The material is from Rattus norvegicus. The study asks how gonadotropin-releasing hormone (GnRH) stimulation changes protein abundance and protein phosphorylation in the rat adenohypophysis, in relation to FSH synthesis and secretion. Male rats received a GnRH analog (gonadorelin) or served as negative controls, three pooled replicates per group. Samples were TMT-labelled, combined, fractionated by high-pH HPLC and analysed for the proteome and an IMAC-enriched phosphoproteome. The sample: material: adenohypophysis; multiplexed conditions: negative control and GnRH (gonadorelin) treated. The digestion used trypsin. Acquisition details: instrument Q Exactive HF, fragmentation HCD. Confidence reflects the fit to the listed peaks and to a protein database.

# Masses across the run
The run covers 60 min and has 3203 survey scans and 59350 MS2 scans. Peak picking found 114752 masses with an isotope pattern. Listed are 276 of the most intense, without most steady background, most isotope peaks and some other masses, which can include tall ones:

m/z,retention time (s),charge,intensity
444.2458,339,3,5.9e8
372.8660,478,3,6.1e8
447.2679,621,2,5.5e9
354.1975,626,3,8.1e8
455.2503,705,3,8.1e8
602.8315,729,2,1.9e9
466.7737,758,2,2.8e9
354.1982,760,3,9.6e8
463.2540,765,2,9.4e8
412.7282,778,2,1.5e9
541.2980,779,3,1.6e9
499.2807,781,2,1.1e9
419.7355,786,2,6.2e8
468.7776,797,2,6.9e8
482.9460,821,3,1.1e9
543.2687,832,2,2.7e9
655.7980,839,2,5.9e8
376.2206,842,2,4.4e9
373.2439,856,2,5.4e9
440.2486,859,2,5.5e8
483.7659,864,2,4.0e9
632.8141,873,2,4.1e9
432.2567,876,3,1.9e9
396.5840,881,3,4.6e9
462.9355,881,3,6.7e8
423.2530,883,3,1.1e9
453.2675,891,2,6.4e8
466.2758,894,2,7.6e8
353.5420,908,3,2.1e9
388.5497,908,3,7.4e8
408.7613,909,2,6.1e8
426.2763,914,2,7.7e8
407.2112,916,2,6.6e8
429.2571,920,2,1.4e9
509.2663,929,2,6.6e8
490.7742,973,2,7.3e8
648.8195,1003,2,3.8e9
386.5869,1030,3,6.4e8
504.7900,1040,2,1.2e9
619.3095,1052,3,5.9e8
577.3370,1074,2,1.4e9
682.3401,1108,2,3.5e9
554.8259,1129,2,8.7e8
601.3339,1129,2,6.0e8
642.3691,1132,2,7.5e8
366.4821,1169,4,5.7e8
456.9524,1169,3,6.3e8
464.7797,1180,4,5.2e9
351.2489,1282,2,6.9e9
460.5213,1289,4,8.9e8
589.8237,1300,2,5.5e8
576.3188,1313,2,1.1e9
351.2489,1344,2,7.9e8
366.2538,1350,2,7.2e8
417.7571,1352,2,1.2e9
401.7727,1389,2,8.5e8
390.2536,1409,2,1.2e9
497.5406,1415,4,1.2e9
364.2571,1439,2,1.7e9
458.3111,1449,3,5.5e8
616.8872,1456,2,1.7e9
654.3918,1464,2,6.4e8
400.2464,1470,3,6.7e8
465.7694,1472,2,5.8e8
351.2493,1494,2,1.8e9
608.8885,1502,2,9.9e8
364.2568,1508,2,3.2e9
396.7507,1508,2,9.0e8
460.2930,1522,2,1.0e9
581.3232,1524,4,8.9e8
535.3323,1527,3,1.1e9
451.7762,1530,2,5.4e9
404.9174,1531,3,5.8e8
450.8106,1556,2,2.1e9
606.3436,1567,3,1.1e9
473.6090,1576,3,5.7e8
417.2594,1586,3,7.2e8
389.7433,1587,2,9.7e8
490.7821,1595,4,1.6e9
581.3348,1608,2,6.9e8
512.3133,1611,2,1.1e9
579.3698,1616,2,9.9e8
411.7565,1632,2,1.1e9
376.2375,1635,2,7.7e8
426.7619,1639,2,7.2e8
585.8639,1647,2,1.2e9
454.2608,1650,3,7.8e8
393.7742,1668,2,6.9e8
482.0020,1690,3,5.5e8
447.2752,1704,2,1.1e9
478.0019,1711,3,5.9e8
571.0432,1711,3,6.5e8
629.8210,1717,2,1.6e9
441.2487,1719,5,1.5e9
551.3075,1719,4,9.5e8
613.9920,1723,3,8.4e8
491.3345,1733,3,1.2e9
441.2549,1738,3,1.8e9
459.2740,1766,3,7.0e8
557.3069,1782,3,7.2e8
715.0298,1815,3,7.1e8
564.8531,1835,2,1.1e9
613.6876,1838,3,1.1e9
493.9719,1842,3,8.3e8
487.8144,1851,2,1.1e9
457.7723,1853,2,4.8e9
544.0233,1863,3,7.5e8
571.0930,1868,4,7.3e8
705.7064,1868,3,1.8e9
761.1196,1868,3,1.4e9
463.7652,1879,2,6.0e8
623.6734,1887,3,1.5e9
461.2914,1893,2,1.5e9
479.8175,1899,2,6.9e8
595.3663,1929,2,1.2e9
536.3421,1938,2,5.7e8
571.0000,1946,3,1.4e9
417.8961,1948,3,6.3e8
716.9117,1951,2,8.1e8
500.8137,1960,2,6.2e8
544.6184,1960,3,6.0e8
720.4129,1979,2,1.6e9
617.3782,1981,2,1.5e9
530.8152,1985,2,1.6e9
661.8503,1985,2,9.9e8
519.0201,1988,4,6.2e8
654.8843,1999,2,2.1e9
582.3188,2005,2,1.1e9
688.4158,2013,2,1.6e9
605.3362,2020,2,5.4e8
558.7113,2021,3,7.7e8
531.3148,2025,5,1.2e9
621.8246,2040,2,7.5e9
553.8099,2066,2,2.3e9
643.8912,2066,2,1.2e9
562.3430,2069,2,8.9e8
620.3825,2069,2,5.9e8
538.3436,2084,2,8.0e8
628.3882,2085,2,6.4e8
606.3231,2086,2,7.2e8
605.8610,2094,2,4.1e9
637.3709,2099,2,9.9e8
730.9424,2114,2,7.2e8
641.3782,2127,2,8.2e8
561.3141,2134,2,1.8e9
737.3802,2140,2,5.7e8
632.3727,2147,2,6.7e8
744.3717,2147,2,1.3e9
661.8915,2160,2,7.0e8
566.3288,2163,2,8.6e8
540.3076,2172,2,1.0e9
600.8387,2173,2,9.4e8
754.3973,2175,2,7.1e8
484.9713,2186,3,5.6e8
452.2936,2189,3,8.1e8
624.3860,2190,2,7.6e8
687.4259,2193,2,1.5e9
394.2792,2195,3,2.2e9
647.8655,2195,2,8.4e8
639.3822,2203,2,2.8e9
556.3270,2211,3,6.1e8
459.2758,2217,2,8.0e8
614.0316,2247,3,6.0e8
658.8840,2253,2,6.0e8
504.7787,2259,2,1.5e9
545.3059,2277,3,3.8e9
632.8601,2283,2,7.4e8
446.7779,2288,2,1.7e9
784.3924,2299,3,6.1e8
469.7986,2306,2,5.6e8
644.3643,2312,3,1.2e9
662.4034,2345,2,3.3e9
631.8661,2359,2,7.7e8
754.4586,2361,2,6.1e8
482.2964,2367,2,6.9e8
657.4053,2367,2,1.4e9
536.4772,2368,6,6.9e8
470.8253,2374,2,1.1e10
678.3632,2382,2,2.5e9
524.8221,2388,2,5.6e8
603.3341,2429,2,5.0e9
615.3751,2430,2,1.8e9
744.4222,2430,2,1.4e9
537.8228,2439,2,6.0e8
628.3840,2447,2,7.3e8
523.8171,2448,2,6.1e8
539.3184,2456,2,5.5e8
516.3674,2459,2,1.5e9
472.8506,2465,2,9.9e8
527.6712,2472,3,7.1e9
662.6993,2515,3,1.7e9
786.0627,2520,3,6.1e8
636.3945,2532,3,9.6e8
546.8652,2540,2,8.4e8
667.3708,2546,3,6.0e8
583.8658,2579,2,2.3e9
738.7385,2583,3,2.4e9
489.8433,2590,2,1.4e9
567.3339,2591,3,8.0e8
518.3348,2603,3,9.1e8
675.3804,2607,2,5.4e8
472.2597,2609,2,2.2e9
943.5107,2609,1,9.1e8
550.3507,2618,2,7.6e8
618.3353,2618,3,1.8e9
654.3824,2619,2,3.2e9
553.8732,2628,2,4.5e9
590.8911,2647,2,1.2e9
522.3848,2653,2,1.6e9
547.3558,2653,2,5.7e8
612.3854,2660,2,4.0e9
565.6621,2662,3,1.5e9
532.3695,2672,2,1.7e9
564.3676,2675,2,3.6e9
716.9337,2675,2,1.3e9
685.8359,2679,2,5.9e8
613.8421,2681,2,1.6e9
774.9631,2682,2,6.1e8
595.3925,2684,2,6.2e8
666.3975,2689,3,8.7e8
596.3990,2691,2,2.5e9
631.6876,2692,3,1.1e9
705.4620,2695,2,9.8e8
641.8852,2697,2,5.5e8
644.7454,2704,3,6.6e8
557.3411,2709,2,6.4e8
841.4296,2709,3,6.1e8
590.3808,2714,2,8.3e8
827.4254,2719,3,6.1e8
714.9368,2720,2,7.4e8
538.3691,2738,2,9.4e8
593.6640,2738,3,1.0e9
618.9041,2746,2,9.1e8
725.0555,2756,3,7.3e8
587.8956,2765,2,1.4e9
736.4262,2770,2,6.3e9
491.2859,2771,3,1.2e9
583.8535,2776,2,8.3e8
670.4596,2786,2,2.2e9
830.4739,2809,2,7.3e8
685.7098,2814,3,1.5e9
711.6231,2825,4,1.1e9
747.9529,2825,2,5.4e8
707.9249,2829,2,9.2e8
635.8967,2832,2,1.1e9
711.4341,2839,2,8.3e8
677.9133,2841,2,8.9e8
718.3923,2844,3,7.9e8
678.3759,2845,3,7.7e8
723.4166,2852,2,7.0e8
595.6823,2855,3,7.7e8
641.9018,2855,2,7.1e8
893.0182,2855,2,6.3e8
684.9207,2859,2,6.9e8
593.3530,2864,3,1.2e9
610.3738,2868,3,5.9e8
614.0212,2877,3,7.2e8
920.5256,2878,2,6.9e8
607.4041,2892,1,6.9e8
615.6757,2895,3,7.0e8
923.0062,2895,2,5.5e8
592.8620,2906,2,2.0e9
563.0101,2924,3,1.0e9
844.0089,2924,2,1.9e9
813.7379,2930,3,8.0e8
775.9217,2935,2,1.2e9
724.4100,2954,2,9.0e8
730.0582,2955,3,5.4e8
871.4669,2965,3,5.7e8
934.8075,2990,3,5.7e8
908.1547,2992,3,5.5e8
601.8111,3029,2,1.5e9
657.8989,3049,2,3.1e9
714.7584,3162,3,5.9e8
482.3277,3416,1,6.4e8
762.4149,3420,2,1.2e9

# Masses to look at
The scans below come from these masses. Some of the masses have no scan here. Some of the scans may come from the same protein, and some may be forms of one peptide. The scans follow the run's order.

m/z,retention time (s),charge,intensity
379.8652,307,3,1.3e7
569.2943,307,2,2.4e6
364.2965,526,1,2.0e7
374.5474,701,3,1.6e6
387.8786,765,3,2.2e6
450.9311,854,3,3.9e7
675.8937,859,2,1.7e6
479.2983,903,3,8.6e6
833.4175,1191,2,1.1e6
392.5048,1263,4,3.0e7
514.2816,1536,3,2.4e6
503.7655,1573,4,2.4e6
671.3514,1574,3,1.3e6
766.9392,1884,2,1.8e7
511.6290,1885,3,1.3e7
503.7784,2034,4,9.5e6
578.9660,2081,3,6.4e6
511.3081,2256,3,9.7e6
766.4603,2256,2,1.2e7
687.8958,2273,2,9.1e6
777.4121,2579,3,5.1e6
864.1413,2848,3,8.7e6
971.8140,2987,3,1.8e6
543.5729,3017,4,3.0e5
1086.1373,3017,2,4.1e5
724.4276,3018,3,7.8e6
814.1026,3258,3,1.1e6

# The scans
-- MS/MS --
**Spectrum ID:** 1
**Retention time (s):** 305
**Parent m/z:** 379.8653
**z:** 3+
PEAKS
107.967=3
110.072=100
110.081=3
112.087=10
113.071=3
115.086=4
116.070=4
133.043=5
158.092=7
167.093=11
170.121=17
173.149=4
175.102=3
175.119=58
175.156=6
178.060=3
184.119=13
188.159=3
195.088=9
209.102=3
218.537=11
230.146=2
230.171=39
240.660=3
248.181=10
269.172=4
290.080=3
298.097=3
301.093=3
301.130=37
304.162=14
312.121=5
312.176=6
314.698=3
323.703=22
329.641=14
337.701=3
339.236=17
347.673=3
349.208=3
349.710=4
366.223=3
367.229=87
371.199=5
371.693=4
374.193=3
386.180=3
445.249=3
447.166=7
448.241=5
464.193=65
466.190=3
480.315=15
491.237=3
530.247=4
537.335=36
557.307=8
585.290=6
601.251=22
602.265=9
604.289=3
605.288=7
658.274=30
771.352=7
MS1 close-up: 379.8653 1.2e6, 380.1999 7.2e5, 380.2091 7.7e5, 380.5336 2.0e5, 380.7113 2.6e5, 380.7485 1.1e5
Match: [+229.1629]-HLGHC[+57.0215]ER
P(correct): 99%
From: CD164 molecule like 2 (Cd164l2, A0ABK0LYT1)
Assigned peaks:
- 175.12: y1+
- 304.16: y2+
- 464.19: y3+
- 601.25: y4+
- 301.13: y4++
- 658.27: y5+
- 329.64: y5++
- 771.35: y6+
- 386.18: y6++
- 367.23: b1+
- 184.12: b1++
- 480.32: b2+
- 240.66: b2++
- 537.34: b3+
- 269.17: b3++
- 337.70: b4++
- 158.09: y1-NH3+
- 447.17: y3-NH3+
- 339.24: a1+
- 374.19: precursor-NH3+++
- 167.09: GH-CO internal
- 195.09: GH internal
- 290.08: C[+57.0215]E internal
- 298.10: HC[+57.0215] internal
- 110.07: Imm-H
- 112.09: Imm-R-NH3
- 133.04: Imm-C(cam)
- 230.17: intact tag

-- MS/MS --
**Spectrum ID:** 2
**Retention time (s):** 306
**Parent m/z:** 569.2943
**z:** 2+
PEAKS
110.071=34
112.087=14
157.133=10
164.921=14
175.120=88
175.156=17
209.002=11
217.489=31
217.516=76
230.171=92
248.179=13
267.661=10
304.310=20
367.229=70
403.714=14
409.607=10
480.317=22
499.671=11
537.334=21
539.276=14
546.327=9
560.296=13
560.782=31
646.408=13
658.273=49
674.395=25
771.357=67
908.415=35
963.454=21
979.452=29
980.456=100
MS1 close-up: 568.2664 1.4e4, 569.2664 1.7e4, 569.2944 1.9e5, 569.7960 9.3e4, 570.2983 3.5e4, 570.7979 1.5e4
The same neutral mass as scan 1, at another charge and at about the same time. Shared peaks include that scan's b1+, b2+, b3+, y1+, y5+ and y6+.
Match: [+229.1629]-HLGHC[+57.0215]ER
P(correct): 98%
From: CD164 molecule like 2 (Cd164l2, A0ABK0LYT1)
Assigned peaks:
- 175.12: y1+
- 658.27: y5+
- 771.36: y6+
- 367.23: b1+
- 480.32: b2+
- 537.33: b3+
- 674.40: b4+
- 560.78: precursor-NH3++
- 110.07: Imm-H
- 112.09: Imm-R-NH3
- 230.17: intact tag

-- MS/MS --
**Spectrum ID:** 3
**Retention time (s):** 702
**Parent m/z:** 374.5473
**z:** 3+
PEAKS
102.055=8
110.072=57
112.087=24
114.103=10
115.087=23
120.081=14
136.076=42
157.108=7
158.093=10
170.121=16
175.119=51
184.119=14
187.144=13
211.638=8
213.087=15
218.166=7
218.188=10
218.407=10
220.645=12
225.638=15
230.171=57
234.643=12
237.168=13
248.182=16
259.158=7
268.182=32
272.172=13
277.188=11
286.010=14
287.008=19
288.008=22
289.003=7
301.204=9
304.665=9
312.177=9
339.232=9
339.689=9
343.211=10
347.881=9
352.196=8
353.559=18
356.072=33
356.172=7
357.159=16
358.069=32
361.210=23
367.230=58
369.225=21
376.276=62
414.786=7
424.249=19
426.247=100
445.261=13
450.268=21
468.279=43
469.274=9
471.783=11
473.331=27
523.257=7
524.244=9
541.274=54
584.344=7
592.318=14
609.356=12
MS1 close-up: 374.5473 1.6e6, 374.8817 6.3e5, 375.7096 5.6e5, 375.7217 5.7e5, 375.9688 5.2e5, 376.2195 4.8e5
Match: no peptide assigned

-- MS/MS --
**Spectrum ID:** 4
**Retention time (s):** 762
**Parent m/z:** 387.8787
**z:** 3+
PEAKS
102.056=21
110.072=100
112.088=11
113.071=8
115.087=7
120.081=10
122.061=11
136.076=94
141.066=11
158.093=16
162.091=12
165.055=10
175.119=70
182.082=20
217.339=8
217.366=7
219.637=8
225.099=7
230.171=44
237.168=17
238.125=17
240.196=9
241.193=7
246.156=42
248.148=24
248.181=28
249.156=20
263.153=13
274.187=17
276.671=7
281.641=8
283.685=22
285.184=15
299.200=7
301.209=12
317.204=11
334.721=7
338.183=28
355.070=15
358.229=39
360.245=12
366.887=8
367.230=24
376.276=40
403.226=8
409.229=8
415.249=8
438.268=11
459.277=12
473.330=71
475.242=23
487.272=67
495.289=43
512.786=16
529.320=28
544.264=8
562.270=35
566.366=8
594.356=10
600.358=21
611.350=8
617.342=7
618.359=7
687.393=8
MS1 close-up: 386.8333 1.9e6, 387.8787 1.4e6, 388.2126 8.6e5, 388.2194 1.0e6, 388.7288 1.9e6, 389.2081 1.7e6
Match: [+229.1629]-QELSHYR
P(correct): 99%
From: D site-binding protein (Dbp, P16443)
Assigned peaks:
- 175.12: y1+
- 338.18: y2+
- 475.24: y3+
- 238.13: y3++
- 562.27: y4+
- 281.64: y4++
- 358.23: b1+
- 487.27: b2+
- 600.36: b3+
- 687.39: b4+
- 158.09: y1-NH3+
- 544.26: y4-H2O+
- 459.28: a2+
- 225.10: SH internal
- 102.06: Imm-E
- 110.07: Imm-H
- 112.09: Imm-R-NH3
- 136.08: Imm-Y
- 230.17: intact tag

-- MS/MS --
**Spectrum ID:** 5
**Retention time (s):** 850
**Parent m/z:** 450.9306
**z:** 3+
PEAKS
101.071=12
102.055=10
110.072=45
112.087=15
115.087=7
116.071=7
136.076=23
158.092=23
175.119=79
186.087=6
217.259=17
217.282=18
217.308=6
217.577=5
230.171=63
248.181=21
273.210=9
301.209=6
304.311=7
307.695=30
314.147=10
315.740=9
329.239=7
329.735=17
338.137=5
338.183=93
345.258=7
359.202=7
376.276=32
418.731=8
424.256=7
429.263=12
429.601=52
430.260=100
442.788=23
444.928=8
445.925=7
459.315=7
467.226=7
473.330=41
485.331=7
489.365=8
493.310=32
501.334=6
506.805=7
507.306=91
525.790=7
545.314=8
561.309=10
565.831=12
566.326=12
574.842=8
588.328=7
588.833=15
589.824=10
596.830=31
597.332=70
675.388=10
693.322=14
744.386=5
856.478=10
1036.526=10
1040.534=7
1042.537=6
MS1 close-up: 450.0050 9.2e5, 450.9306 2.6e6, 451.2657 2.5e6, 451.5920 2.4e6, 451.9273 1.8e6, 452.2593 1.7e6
Match: [+229.1629]-AK[+229.1629]PEEYR
P(correct): 95%
From: Conserved oligomeric Golgi complex subunit 7 (Cog7, Q3T1G7)
Assigned peaks:
- 175.12: y1+
- 338.18: y2+
- 467.23: y3+
- 693.32: y5+
- 525.79: y6++
- 301.21: b1+
- 329.74: b2++
- 442.79: b4++
- 507.31: b5++
- 588.83: b6++
- 158.09: y1-NH3+
- 273.21: a1+
- 444.93: precursor-H2O+++
- 102.06: Imm-E
- 112.09: Imm-R-NH3
- 136.08: Imm-Y
- 230.17: intact tag

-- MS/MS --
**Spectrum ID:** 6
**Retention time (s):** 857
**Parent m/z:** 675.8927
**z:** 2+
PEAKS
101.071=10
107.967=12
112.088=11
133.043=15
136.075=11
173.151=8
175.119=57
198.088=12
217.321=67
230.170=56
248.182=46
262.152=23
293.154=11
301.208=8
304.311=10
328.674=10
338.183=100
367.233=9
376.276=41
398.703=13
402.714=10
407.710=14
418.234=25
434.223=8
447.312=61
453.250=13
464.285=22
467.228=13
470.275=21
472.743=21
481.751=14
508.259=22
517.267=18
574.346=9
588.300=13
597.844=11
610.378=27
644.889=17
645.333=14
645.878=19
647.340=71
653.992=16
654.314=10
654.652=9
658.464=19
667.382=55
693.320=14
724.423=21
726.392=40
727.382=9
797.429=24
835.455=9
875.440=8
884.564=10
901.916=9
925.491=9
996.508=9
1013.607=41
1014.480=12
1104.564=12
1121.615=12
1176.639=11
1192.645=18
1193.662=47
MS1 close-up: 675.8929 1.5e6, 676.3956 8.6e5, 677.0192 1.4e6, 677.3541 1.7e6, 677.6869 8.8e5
The same neutral mass as scan 5, at another charge and at about the same time. Shared peaks include scan 5's b1+, y1+, y2+, y3+ and y5+.
Match: [+229.1629]-AK[+229.1629]PEEYR
P(correct): 95%
From: Conserved oligomeric Golgi complex subunit 7 (Cog7, Q3T1G7)
Assigned peaks:
- 175.12: y1+
- 338.18: y2+
- 467.23: y3+
- 693.32: y5+
- 301.21: b1+
- 658.46: b2+
- 884.56: b4+
- 1013.61: b5+
- 667.38: precursor-NH3++
- 112.09: Imm-R-NH3
- 136.08: Imm-Y
- 230.17: intact tag

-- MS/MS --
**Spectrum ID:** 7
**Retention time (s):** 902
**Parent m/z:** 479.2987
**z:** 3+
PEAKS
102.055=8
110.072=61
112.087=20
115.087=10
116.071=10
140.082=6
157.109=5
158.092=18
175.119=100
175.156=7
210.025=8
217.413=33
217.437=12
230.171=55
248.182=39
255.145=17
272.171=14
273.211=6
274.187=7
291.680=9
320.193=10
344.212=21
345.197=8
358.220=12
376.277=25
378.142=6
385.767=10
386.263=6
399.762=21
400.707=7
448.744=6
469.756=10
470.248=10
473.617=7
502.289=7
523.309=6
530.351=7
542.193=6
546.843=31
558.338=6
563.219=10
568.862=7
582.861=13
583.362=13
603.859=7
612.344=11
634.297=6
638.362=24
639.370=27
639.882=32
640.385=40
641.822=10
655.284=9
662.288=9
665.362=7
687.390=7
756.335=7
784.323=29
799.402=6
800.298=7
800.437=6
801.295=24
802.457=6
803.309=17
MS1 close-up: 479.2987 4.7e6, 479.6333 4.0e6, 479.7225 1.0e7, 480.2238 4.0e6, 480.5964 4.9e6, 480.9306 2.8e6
Match: [+229.1629]-NPK[+229.1629]PPTAPR
P(correct): 95%
From: Histone acetyltransferase (Kat2a, D4ACX5)
Assigned peaks:
- 175.12: y1+
- 272.17: y2+
- 638.36: y6+
- 546.84: y8++
- 344.21: b1+
- 399.76: b3++
- 582.86: b7++
- 157.11: y1-H2O+
- 158.09: y1-NH3+
- 255.15: y2-NH3+
- 473.62: precursor-NH3+++
- 112.09: Imm-R-NH3
- 230.17: intact tag
- 583.36: b7++ isotope

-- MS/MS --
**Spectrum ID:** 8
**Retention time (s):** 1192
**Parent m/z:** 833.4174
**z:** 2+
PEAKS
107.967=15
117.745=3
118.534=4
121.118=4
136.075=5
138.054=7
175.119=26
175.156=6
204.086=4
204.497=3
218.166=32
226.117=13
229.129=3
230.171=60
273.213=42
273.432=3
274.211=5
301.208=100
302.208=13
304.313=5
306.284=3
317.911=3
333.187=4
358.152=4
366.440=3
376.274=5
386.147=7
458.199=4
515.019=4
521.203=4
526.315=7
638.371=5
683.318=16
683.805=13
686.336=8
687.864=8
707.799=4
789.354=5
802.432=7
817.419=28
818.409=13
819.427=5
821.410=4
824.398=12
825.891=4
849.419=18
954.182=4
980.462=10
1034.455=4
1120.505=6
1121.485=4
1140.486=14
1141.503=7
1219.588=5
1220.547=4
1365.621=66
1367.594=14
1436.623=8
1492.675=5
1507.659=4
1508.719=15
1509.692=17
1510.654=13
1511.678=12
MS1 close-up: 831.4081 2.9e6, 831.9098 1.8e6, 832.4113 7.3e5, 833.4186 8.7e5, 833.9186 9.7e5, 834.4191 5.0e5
Match: [+229.1629]-APQC[+57.0215]YPSSVNSAR
P(correct): 98%
From: CCR4-NOT transcription complex subunit 10 (Cnot10, Q5XIA4)
Assigned peaks:
- 175.12: y1+
- 333.19: y3+
- 817.42: y8+
- 980.46: y9+
- 1365.62: y12+
- 683.32: y12++
- 301.21: b1+
- 526.32: b3+
- 686.34: b4+
- 849.42: b5+
- 1219.59: b9+
- 229.13: y2-NH3+
- 273.21: a1+
- 824.40: precursor-H2O++
- 226.12: PQ internal
- 386.15: PQC[+57.0215] internal
- 136.08: Imm-Y
- 230.17: intact tag

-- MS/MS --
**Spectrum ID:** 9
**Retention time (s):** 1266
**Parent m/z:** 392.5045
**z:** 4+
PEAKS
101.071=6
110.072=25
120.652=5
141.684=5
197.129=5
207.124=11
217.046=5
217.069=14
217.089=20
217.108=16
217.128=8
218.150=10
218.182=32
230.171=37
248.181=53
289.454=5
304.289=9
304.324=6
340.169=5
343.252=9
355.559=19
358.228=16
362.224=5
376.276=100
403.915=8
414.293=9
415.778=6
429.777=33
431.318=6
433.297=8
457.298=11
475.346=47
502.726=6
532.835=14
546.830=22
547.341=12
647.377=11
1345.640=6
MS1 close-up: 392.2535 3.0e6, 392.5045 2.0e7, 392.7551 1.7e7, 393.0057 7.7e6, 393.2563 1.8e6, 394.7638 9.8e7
Match: unknown

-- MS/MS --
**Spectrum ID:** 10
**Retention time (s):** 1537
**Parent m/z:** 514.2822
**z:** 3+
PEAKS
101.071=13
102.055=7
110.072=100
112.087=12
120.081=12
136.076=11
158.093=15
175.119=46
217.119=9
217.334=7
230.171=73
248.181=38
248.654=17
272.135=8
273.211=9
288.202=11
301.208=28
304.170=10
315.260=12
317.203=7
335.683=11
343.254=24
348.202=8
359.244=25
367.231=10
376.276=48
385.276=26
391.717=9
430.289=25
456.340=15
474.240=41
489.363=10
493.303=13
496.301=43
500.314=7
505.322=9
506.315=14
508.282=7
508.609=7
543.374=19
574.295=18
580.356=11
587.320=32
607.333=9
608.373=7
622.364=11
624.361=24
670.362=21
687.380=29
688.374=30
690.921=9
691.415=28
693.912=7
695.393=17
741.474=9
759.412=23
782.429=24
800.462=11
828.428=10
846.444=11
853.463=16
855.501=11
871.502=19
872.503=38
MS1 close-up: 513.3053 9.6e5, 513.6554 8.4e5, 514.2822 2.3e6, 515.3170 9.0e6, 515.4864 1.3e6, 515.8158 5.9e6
Match: [+229.1629]-EDLTASAQHALR
P(correct): 99%
From: Zinc finger RNA binding protein 2 (Zfr2, A0A8I5Y1D0)
Assigned peaks:
- 175.12: y1+
- 288.20: y2+
- 359.24: y3+
- 496.30: y4+
- 248.65: y4++
- 624.36: y5+
- 695.39: y6+
- 348.20: y6++
- 782.43: y7+
- 391.72: y7++
- 853.46: y8+
- 474.24: b2+
- 587.32: b3+
- 688.37: b4+
- 759.41: b5+
- 846.44: b6+
- 158.09: y1-NH3+
- 607.33: y5-NH3+
- 304.17: y5-NH3++
- 670.36: b4-H2O+
- 828.43: b6-H2O+
- 508.28: precursor-H2O+++
- 508.61: precursor-NH3+++
- 101.07: Imm-Q
- 102.06: Imm-E
- 110.07: Imm-H
- 112.09: Imm-R-NH3
- 230.17: intact tag

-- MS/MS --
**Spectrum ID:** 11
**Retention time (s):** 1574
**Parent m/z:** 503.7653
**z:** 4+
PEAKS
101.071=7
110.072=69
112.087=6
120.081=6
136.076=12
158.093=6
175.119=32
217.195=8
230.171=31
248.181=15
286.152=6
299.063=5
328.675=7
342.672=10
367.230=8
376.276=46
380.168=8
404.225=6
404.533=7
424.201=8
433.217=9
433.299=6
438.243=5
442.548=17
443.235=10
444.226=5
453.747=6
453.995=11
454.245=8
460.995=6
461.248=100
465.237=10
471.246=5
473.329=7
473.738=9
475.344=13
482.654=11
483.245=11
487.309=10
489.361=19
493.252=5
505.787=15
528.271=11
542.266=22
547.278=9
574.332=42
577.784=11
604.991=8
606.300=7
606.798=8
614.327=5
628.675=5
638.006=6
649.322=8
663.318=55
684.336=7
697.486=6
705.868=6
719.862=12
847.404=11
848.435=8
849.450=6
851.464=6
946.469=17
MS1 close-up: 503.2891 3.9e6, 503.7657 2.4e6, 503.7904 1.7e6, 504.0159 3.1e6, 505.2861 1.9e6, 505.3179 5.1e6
Match: [+229.1629]-MEGHYVHAGNILGTQR
P(correct): 99%
From: Large ribosomal subunit protein bL27m (Mrpl27, A6HI62)
Assigned peaks:
- 175.12: y1+
- 404.23: y3+
- 461.25: y4+
- 574.33: y5+
- 547.28: b3+
- 684.34: b4+
- 342.67: b4++
- 847.40: b5+
- 424.20: b5++
- 946.47: b6+
- 473.74: b6++
- 542.27: b7++
- 577.78: b8++
- 606.30: b9++
- 404.53: b9+++
- 663.32: b10++
- 442.55: b10+++
- 719.86: b11++
- 158.09: y1-NH3+
- 286.15: y2-NH3+
- 443.24: y4-H2O+
- 444.23: y4-NH3+
- 380.17: HAGN internal
- 101.07: Imm-Q
- 110.07: Imm-H
- 112.09: Imm-R-NH3
- 136.08: Imm-Y
- 230.17: intact tag
- 606.80: b9++ isotope

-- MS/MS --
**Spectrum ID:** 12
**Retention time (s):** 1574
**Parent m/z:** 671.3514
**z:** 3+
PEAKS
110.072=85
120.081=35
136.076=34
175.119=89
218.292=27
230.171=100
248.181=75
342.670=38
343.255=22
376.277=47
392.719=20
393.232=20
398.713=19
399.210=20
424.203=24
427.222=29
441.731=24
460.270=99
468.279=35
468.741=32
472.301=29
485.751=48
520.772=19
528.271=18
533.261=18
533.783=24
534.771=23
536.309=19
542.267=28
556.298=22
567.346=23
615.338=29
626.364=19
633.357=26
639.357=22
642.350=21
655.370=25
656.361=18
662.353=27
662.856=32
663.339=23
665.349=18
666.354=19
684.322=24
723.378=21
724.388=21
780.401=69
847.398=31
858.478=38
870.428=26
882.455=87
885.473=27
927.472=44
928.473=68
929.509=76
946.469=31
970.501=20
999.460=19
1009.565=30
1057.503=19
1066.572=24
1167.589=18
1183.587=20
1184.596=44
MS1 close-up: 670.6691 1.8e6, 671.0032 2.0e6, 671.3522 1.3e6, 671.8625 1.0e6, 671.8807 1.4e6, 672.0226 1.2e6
The same neutral mass as scan 11, in a different charge state and at about the same time. Shared peaks include scan 11's b4+, b4++, b5+, b5++, b6+, b7++ and y1+.
Match: [+229.1629]-MEGHYVHAGNILGTQR
P(correct): 90%
From: Large ribosomal subunit protein bL27m (Mrpl27, A6HI62)
Assigned peaks:
- 175.12: y1+
- 858.48: y8+
- 929.51: y9+
- 1066.57: y10+
- 533.78: y10++
- 684.32: b4+
- 342.67: b4++
- 847.40: b5+
- 424.20: b5++
- 946.47: b6+
- 542.27: b7++
- 392.72: y7-NH3++
- 724.39: y13-H2O++
- 533.26: b7-H2O++
- 665.35: precursor-H2O+++
- 110.07: Imm-H
- 136.08: Imm-Y
- 230.17: intact tag

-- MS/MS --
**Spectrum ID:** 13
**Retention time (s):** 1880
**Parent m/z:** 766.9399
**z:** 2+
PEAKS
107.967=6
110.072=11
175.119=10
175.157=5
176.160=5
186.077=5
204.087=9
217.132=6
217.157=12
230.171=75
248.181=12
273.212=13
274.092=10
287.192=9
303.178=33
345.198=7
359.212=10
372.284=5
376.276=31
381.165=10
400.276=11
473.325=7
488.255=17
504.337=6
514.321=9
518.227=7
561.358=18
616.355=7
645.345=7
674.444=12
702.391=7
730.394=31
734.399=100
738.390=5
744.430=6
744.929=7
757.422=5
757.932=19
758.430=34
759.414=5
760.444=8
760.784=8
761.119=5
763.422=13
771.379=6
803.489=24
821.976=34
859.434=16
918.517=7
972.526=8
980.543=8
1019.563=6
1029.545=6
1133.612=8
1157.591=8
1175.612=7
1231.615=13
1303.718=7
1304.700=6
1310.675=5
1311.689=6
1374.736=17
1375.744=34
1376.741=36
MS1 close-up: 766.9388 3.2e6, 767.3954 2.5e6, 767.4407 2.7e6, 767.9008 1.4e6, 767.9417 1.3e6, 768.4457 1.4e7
Match: [+229.1629]-GLNTDELGQK[+229.1629]
P(correct): 99%
From: Spartin (Spart, E9PT90)
Assigned peaks:
- 376.28: y1+
- 504.34: y2+
- 561.36: y3+
- 674.44: y4+
- 803.49: y5+
- 918.52: y6+
- 1019.56: y7+
- 1133.61: y8+
- 287.19: b1+
- 400.28: b2+
- 514.32: b3+
- 730.39: b5+
- 859.43: b6+
- 972.53: b7+
- 1029.55: b8+
- 1157.59: b9+
- 372.28: a2+
- 757.93: precursor-H2O++
- 758.43: precursor-NH3++
- 230.17: intact tag

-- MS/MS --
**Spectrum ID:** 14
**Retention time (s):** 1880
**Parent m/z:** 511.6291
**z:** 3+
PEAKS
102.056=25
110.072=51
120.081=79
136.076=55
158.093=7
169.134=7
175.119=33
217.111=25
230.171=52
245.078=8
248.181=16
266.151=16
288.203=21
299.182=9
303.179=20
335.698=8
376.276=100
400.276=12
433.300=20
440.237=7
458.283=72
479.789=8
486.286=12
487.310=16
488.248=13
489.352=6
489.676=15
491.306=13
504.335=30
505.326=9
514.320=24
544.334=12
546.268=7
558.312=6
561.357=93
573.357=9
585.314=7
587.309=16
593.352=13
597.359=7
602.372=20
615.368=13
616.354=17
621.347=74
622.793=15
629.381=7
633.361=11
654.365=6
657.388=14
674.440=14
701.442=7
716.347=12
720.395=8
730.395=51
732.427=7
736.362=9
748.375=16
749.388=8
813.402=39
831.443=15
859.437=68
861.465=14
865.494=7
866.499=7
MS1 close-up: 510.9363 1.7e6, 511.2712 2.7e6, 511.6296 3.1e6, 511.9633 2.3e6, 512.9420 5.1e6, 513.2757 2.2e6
Same neutral mass as scan 13, at another charge and at about the same time. Recurring here: that scan's b2+, b3+, b5+, b6+, y1+, y2+, y3+ and y4+.
Match: [+229.1629]-GLNTDELGQK[+229.1629]
P(correct): 99%
From: Spartin (Spart, E9PT90)
Assigned peaks:
- 376.28: y1+
- 504.34: y2+
- 561.36: y3+
- 674.44: y4+
- 400.28: b2+
- 514.32: b3+
- 615.37: b4+
- 730.40: b5+
- 859.44: b6+
- 487.31: y2-NH3+
- 544.33: y3-NH3+
- 597.36: b4-H2O+
- 831.44: a6+
- 102.06: Imm-E
- 230.17: intact tag

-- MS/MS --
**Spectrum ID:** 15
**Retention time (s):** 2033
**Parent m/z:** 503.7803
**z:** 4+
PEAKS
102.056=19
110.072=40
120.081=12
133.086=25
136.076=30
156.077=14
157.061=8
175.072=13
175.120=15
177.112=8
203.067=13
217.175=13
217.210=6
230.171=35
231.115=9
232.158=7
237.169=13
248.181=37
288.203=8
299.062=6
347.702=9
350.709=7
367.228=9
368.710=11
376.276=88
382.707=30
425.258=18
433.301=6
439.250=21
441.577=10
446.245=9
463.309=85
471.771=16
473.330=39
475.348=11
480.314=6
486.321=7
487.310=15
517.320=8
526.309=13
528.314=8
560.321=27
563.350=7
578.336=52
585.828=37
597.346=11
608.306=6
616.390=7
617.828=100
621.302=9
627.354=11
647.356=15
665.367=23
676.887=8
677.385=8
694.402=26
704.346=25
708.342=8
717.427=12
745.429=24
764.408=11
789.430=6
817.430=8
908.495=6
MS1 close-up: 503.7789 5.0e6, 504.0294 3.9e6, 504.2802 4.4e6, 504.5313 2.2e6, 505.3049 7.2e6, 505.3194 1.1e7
Match: [+229.1629]-HLM[+15.9949]HLELDISDSK[+229.1629]
P(correct): 99%
From: NADPH--cytochrome P450 reductase (Por, P00388)
Assigned peaks:
- 376.28: y1+
- 463.31: y2+
- 232.16: y2++
- 578.34: y3+
- 665.37: y4+
- 367.23: b1+
- 480.31: b2+
- 627.35: b3+
- 764.41: b4+
- 382.71: b4++
- 439.25: b5++
- 617.83: b8++
- 560.32: y3-H2O+
- 647.36: y4-H2O+
- 563.35: b3-CH4SO+
- 175.07: SD-CO internal
- 203.07: SD internal
- 102.06: Imm-E
- 110.07: Imm-H
- 230.17: intact tag

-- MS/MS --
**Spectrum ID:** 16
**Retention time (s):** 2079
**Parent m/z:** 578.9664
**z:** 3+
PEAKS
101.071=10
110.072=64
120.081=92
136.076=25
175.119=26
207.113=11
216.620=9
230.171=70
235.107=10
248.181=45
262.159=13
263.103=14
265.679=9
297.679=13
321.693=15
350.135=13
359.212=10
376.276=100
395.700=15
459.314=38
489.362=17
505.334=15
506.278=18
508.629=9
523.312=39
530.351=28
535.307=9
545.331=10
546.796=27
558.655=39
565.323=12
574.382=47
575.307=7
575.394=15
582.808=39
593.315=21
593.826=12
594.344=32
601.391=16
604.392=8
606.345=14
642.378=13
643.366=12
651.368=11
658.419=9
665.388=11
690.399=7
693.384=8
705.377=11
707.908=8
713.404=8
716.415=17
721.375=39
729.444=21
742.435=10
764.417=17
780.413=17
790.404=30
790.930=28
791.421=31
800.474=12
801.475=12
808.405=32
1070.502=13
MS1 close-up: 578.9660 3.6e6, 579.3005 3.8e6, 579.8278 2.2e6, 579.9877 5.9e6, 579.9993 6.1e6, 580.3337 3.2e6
Match: [+229.1629]-EFSQSFDAAM[+15.9949]K[+229.1629]
P(correct): 99%
From: Ubiquitin carboxyl-terminal hydrolase (Uchl5, A6ICP4)
Assigned peaks:
- 376.28: y1+
- 523.31: y2+
- 262.16: y2++
- 594.34: y3+
- 297.68: y3++
- 665.39: y4+
- 780.41: y5+
- 359.21: b1+
- 506.28: b2+
- 593.32: b3+
- 721.38: b4+
- 808.41: b5+
- 1070.50: b7+
- 459.31: y2-CH4SO+
- 530.35: y3-CH4SO+
- 265.68: y3-CH4SO++
- 601.39: y4-CH4SO+
- 716.42: y5-CH4SO+
- 575.31: b3-H2O+
- 565.32: a3+
- 350.14: SFD internal
- 101.07: Imm-Q
- 120.08: Imm-F
- 230.17: intact tag

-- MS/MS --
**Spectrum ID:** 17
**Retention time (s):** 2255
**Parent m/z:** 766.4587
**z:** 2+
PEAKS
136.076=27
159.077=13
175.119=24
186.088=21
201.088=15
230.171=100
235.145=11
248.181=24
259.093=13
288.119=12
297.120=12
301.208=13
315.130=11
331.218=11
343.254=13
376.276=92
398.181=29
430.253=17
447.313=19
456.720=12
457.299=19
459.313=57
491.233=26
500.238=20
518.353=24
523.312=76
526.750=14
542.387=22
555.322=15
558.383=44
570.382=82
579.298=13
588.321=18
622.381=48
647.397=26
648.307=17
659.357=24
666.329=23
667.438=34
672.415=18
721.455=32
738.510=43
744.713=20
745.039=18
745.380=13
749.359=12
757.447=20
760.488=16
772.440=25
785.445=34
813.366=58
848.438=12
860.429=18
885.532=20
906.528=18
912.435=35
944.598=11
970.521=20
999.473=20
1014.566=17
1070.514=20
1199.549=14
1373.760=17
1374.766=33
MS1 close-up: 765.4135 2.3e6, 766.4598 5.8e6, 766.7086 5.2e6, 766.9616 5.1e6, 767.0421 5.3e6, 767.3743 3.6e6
Match: [+229.1629]-AESAALIEAAK[+229.1629]
P(correct): 99%
From: CCR4-NOT transcription complex subunit 10 (Cnot10, Q5XIA4)
Assigned peaks:
- 376.28: y1+
- 447.31: y2+
- 518.35: y3+
- 647.40: y4+
- 760.49: y5+
- 944.60: y7+
- 301.21: b1+
- 430.25: b2+
- 588.32: b4+
- 659.36: b5+
- 772.44: b6+
- 885.53: b7+
- 1014.57: b8+
- 757.45: precursor-H2O++
- 288.12: ESA internal
- 230.17: intact tag

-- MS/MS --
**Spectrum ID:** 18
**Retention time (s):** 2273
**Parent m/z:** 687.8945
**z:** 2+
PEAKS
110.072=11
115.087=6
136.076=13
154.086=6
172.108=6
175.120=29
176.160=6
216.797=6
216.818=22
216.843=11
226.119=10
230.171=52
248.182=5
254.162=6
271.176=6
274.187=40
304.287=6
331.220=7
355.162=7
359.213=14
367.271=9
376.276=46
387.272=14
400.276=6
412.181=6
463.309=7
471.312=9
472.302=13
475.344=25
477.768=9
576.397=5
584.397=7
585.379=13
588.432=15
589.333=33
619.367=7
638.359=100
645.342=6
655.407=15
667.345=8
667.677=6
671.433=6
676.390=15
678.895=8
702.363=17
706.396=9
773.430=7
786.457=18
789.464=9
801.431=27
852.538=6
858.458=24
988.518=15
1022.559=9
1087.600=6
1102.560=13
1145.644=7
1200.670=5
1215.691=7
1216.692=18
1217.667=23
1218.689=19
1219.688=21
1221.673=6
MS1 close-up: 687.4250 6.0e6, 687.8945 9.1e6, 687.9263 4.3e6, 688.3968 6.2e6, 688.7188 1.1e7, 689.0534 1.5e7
Match: [+229.1629]-GLALSN[+0.9840]SDVIR
P(correct): 99%
From: Ubiquitin carboxyl-terminal hydrolase (Uchl5, A6ICP4)
Assigned peaks:
- 175.12: y1+
- 387.27: y3+
- 589.33: y5+
- 400.28: b2+
- 471.31: b3+
- 584.40: b4+
- 671.43: b5+
- 786.46: b6+
- 988.52: b8+
- 1200.67: b10+
- 271.18: y2-NH3+
- 678.90: precursor-H2O++
- 230.17: intact tag

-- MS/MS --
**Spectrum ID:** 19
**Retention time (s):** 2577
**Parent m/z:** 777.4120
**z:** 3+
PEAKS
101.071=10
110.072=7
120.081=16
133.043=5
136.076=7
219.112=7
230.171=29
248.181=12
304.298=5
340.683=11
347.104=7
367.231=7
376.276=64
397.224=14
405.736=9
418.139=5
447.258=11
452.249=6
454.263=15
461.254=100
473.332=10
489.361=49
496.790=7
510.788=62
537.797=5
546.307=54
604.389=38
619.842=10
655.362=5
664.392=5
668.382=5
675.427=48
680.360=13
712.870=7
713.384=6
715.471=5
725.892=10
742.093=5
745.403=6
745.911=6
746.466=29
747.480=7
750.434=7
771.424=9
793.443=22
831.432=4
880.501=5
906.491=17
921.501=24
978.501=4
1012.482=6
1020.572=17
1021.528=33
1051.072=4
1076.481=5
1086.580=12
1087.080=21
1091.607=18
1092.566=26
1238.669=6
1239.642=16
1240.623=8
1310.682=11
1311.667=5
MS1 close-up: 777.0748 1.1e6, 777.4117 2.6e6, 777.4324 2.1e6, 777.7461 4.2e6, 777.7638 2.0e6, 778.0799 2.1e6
Match: [+229.1629]-HSPELQVAFADC[+57.0215]AADIK[+229.1629]
P(correct): 99%
From: Small ribosomal subunit protein mS39 (Ptcd3, A0A8I6ANU2)
Assigned peaks:
- 376.28: y1+
- 489.36: y2+
- 604.39: y3+
- 675.43: y4+
- 746.47: y5+
- 906.49: y6+
- 1021.53: y7+
- 1092.57: y8+
- 1239.64: y9+
- 1310.68: y10+
- 367.23: b1+
- 454.26: b2+
- 680.36: b4+
- 340.68: b4++
- 793.44: b5+
- 397.22: b5++
- 921.50: b6+
- 461.25: b6++
- 1020.57: b7+
- 510.79: b7++
- 1091.61: b8+
- 546.31: b8++
- 1238.67: b9+
- 619.84: b9++
- 655.36: b10++
- 712.87: b11++
- 452.25: b6-H2O++
- 537.80: b8-NH3++
- 219.11: AF internal
- 347.10: ADC[+57.0215] internal
- 418.14: ADC[+57.0215]A internal
- 101.07: Imm-Q
- 110.07: Imm-H
- 120.08: Imm-F
- 133.04: Imm-C(cam)
- 230.17: intact tag

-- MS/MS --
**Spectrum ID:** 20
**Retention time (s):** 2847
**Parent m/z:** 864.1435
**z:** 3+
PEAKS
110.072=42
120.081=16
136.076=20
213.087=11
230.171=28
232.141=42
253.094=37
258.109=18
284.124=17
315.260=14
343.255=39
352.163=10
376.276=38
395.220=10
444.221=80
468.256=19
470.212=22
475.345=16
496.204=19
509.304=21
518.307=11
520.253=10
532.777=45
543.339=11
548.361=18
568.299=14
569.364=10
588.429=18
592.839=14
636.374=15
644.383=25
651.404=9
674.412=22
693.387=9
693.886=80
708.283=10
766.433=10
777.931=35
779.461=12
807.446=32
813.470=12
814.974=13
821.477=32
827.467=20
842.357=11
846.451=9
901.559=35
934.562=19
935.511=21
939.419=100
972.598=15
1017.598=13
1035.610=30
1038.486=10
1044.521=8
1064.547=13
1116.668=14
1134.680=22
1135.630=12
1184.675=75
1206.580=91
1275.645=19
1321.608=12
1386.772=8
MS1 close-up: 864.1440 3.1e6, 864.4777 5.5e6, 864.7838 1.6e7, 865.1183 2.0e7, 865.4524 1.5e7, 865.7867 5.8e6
Match: [+229.1629]-AIETYQEAASLPDAPTDLVK[+229.1629]
P(correct): 98%
From: Aspartate-beta-hydroxylase (Asph, A0ABK0M848)
Assigned peaks:
- 376.28: y1+
- 475.35: y2+
- 588.43: y3+
- 901.56: y6+
- 972.60: y7+
- 1184.68: y9+
- 592.84: y9++
- 543.34: b3+
- 644.38: b4+
- 807.45: b5+
- 935.51: b6+
- 1064.55: b7+
- 1275.65: b10-H2O+
- 284.12: PDA internal
- 136.08: Imm-Y
- 230.17: intact tag
Another precursor seems to contribute: [+229.1629]-IPAYFITVHDPAVPPGEDPDGR, 3+, precursor 864.78. Ions: y2+ 232.14, y4+ 444.22, b4+ 674.41, b5+ 821.48, b6+ 934.56, y9+ 939.42, b7+ 1035.61, y10+ 1038.49, b8+ 1134.68, y12+ 1206.58, y13+ 1321.61, b10+ 1386.77

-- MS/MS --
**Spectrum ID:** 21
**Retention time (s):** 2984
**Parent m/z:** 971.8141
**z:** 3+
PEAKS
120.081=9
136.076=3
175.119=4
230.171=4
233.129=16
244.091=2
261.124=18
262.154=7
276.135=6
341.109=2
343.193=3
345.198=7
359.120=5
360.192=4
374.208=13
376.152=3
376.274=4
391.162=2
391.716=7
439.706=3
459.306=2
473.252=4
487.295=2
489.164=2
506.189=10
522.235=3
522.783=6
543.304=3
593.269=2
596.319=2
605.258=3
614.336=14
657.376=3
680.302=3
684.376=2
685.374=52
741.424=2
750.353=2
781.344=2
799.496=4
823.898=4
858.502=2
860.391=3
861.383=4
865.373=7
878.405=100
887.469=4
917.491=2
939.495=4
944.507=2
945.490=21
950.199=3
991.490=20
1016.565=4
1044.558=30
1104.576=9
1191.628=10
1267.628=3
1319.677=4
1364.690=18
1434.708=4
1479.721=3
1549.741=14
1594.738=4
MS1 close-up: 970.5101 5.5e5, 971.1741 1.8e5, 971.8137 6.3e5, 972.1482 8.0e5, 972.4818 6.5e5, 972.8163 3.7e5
Match: [+229.1629]-DPTAAPYVFQDDPYLIPTSAMESR
P(correct): 99%
From: Small ribosomal subunit protein mS39 (Ptcd3, A0A8I6ANU2)
Assigned peaks:
- 175.12: y1+
- 262.15: y2+
- 522.24: y4+
- 593.27: y5+
- 680.30: y6+
- 878.41: y8+
- 439.71: y8++
- 991.49: y9+
- 1104.58: y10+
- 1267.63: y11+
- 1364.69: y12+
- 1479.72: y13+
- 1594.74: y14+
- 345.20: b1+
- 543.30: b3+
- 614.34: b4+
- 685.37: b5+
- 945.49: b7+
- 1044.56: b8+
- 1191.63: b9+
- 1319.68: b10+
- 1434.71: b11+
- 1549.74: b12+
- 860.39: y8-H2O+
- 861.38: y8-NH3+
- 596.32: b4-H2O+
- 657.38: a5+
- 917.49: a7+
- 1016.57: a8+
- 233.13: PY-CO internal
- 244.09: QD internal
- 261.12: PY internal
- 276.14: FQ internal
- 359.12: QDD internal
- 360.19: PYV internal
- 374.21: PYL internal
- 376.15: DPY internal
- 391.16: FQD internal
- 487.30: PYLI internal
- 506.19: FQDD internal
- 120.08: Imm-F
- 136.08: Imm-Y
- 230.17: intact tag

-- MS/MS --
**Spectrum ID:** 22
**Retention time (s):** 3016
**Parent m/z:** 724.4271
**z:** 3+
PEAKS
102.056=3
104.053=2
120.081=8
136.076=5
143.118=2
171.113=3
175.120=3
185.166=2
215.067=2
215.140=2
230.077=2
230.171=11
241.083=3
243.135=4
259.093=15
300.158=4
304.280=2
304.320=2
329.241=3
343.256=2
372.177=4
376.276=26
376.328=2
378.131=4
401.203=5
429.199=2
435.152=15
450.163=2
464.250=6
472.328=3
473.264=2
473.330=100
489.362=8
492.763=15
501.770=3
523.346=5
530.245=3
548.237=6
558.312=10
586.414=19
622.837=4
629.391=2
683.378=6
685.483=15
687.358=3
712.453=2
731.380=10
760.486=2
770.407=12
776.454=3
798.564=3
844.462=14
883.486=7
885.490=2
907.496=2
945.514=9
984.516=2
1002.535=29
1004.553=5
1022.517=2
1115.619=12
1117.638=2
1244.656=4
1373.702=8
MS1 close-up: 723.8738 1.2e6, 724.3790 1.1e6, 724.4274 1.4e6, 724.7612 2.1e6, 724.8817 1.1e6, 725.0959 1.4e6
Match: [+229.1629]-VEGTDITGIEEIVIPK[+229.1629]
P(correct): 99%
From: Small ribosomal subunit protein mS39 (Ptcd3, A0A8I6ANU2)
Assigned peaks:
- 376.28: y1+
- 473.33: y2+
- 586.41: y3+
- 685.48: y4+
- 798.56: y5+
- 329.24: b1+
- 731.38: b5+
- 844.46: b6+
- 945.51: b7+
- 1002.54: b8+
- 1115.62: b9+
- 1244.66: b10+
- 1373.70: b11+
- 984.52: b8-H2O+
- 143.12: GI-CO internal
- 171.11: GI internal
- 215.14: IT internal
- 241.08: EE-H2O internal
- 243.14: IE internal
- 259.09: EE internal
- 300.16: GIE internal
- 372.18: IEE internal
- 401.20: TGIE internal
- 429.20: GIEE internal
- 102.06: Imm-E
- 230.17: intact tag

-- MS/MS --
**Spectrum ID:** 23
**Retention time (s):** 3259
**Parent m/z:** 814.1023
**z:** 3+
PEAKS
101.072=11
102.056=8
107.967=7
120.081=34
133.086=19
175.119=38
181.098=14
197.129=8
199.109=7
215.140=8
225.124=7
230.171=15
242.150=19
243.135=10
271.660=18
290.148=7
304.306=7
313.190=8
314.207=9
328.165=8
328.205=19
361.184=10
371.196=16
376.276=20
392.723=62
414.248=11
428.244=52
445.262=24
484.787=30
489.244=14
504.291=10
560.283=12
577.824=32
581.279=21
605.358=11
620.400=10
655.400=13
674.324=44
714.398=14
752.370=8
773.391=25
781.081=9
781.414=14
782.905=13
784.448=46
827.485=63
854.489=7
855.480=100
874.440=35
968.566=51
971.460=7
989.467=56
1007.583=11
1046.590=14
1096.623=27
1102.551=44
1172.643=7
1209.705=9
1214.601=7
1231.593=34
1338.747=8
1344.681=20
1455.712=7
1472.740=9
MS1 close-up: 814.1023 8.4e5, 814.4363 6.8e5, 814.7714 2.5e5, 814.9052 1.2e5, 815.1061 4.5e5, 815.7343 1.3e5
Match: [+229.1629]-TNPLEAIQLELDTVNAQADR
P(correct): 99%
From: TSPY-like 1 (Tspyl1, Q642B1)
Assigned peaks:
- 175.12: y1+
- 290.15: y2+
- 361.18: y3+
- 181.10: y3++
- 489.24: y4+
- 560.28: y5+
- 674.32: y6+
- 773.39: y7+
- 874.44: y8+
- 989.47: y9+
- 1102.55: y10+
- 1231.59: y11+
- 1344.68: y12+
- 1472.74: y13+
- 445.26: b2+
- 655.40: b4+
- 784.45: b5+
- 855.48: b6+
- 968.57: b7+
- 1096.62: b8+
- 1209.71: b9+
- 1338.75: b10+
- 971.46: y9-H2O+
- 1455.71: y13-NH3+
- 827.49: a6+
- 215.14: LE-CO internal
- 225.12: LE-H2O internal
- 242.15: IQ internal
- 243.14: LE internal
- 313.19: AIQ internal
- 371.20: QLE internal
- 101.07: Imm-Q
- 102.06: Imm-E
- 230.17: intact tag

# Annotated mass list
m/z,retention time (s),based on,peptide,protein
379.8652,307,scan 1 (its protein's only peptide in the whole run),[+229.1629]-HLGHC[+57.0215]ER,Cd164l2 (rests on one peptide)
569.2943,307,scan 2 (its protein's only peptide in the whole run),[+229.1629]-HLGHC[+57.0215]ER,Cd164l2 (rests on one peptide)
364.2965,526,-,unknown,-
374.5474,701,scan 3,unknown,-
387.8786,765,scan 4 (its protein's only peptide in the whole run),[+229.1629]-QELSHYR,Dbp (rests on one peptide)
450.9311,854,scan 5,[+229.1629]-AK[+229.1629]PEEYR,Cog7
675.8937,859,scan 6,[+229.1629]-AK[+229.1629]PEEYR,Cog7
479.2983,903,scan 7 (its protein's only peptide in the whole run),[+229.1629]-NPK[+229.1629]PPTAPR,Kat2a (rests on one peptide)
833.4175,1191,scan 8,[+229.1629]-APQC[+57.0215]YPSSVNSAR,Cnot10
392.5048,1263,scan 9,unknown,-
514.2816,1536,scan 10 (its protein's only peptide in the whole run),[+229.1629]-EDLTASAQHALR,Zfr2 (rests on one peptide)
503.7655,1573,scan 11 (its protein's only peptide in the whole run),[+229.1629]-MEGHYVHAGNILGTQR,Mrpl27 (rests on one peptide)
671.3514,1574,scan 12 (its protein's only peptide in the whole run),[+229.1629]-MEGHYVHAGNILGTQR,Mrpl27 (rests on one peptide)
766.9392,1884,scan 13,[+229.1629]-GLNTDELGQK[+229.1629],Spart
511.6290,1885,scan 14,[+229.1629]-GLNTDELGQK[+229.1629],Spart
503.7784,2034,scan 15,[+229.1629]-HLM[+15.9949]HLELDISDSK[+229.1629],Por
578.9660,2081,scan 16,[+229.1629]-EFSQSFDAAM[+15.9949]K[+229.1629],Uchl5
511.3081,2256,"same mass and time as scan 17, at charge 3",[+229.1629]-AESAALIEAAK[+229.1629],Cnot10
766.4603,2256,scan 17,[+229.1629]-AESAALIEAAK[+229.1629],Cnot10
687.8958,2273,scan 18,[+229.1629]-GLALSN[+0.9840]SDVIR,Uchl5
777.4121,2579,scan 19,[+229.1629]-HSPELQVAFADC[+57.0215]AADIK[+229.1629],Ptcd3
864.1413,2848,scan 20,[+229.1629]-AIETYQEAASLPDAPTDLVK[+229.1629],Asph
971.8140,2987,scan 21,[+229.1629]-DPTAAPYVFQDDPYLIPTSAMESR,Ptcd3
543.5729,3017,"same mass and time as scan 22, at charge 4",[+229.1629]-VEGTDITGIEEIVIPK[+229.1629],Ptcd3
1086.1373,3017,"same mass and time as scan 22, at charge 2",[+229.1629]-VEGTDITGIEEIVIPK[+229.1629],Ptcd3
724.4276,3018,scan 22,[+229.1629]-VEGTDITGIEEIVIPK[+229.1629],Ptcd3
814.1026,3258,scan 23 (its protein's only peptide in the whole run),[+229.1629]-TNPLEAIQLELDTVNAQADR,Tspyl1 (rests on one peptide)

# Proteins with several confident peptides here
- Scans 8 and 17: 2 peptides of CCR4-NOT transcription complex subunit 10 (Cnot10, Q5XIA4). These scans cover residues 205-215 and 630-642 of its 744 residues.
- Scans 16 and 18: 2 peptides of Ubiquitin carboxyl-terminal hydrolase (Uchl5, A6ICP4). These scans cover residues 116-137 of its 329 residues.
- Scans 19, 21 and 22: 3 peptides of Small ribosomal subunit protein mS39 (Ptcd3, A0A8I6ANU2). These scans cover residues 71-86, 106-129 and 563-579 of its 747 residues.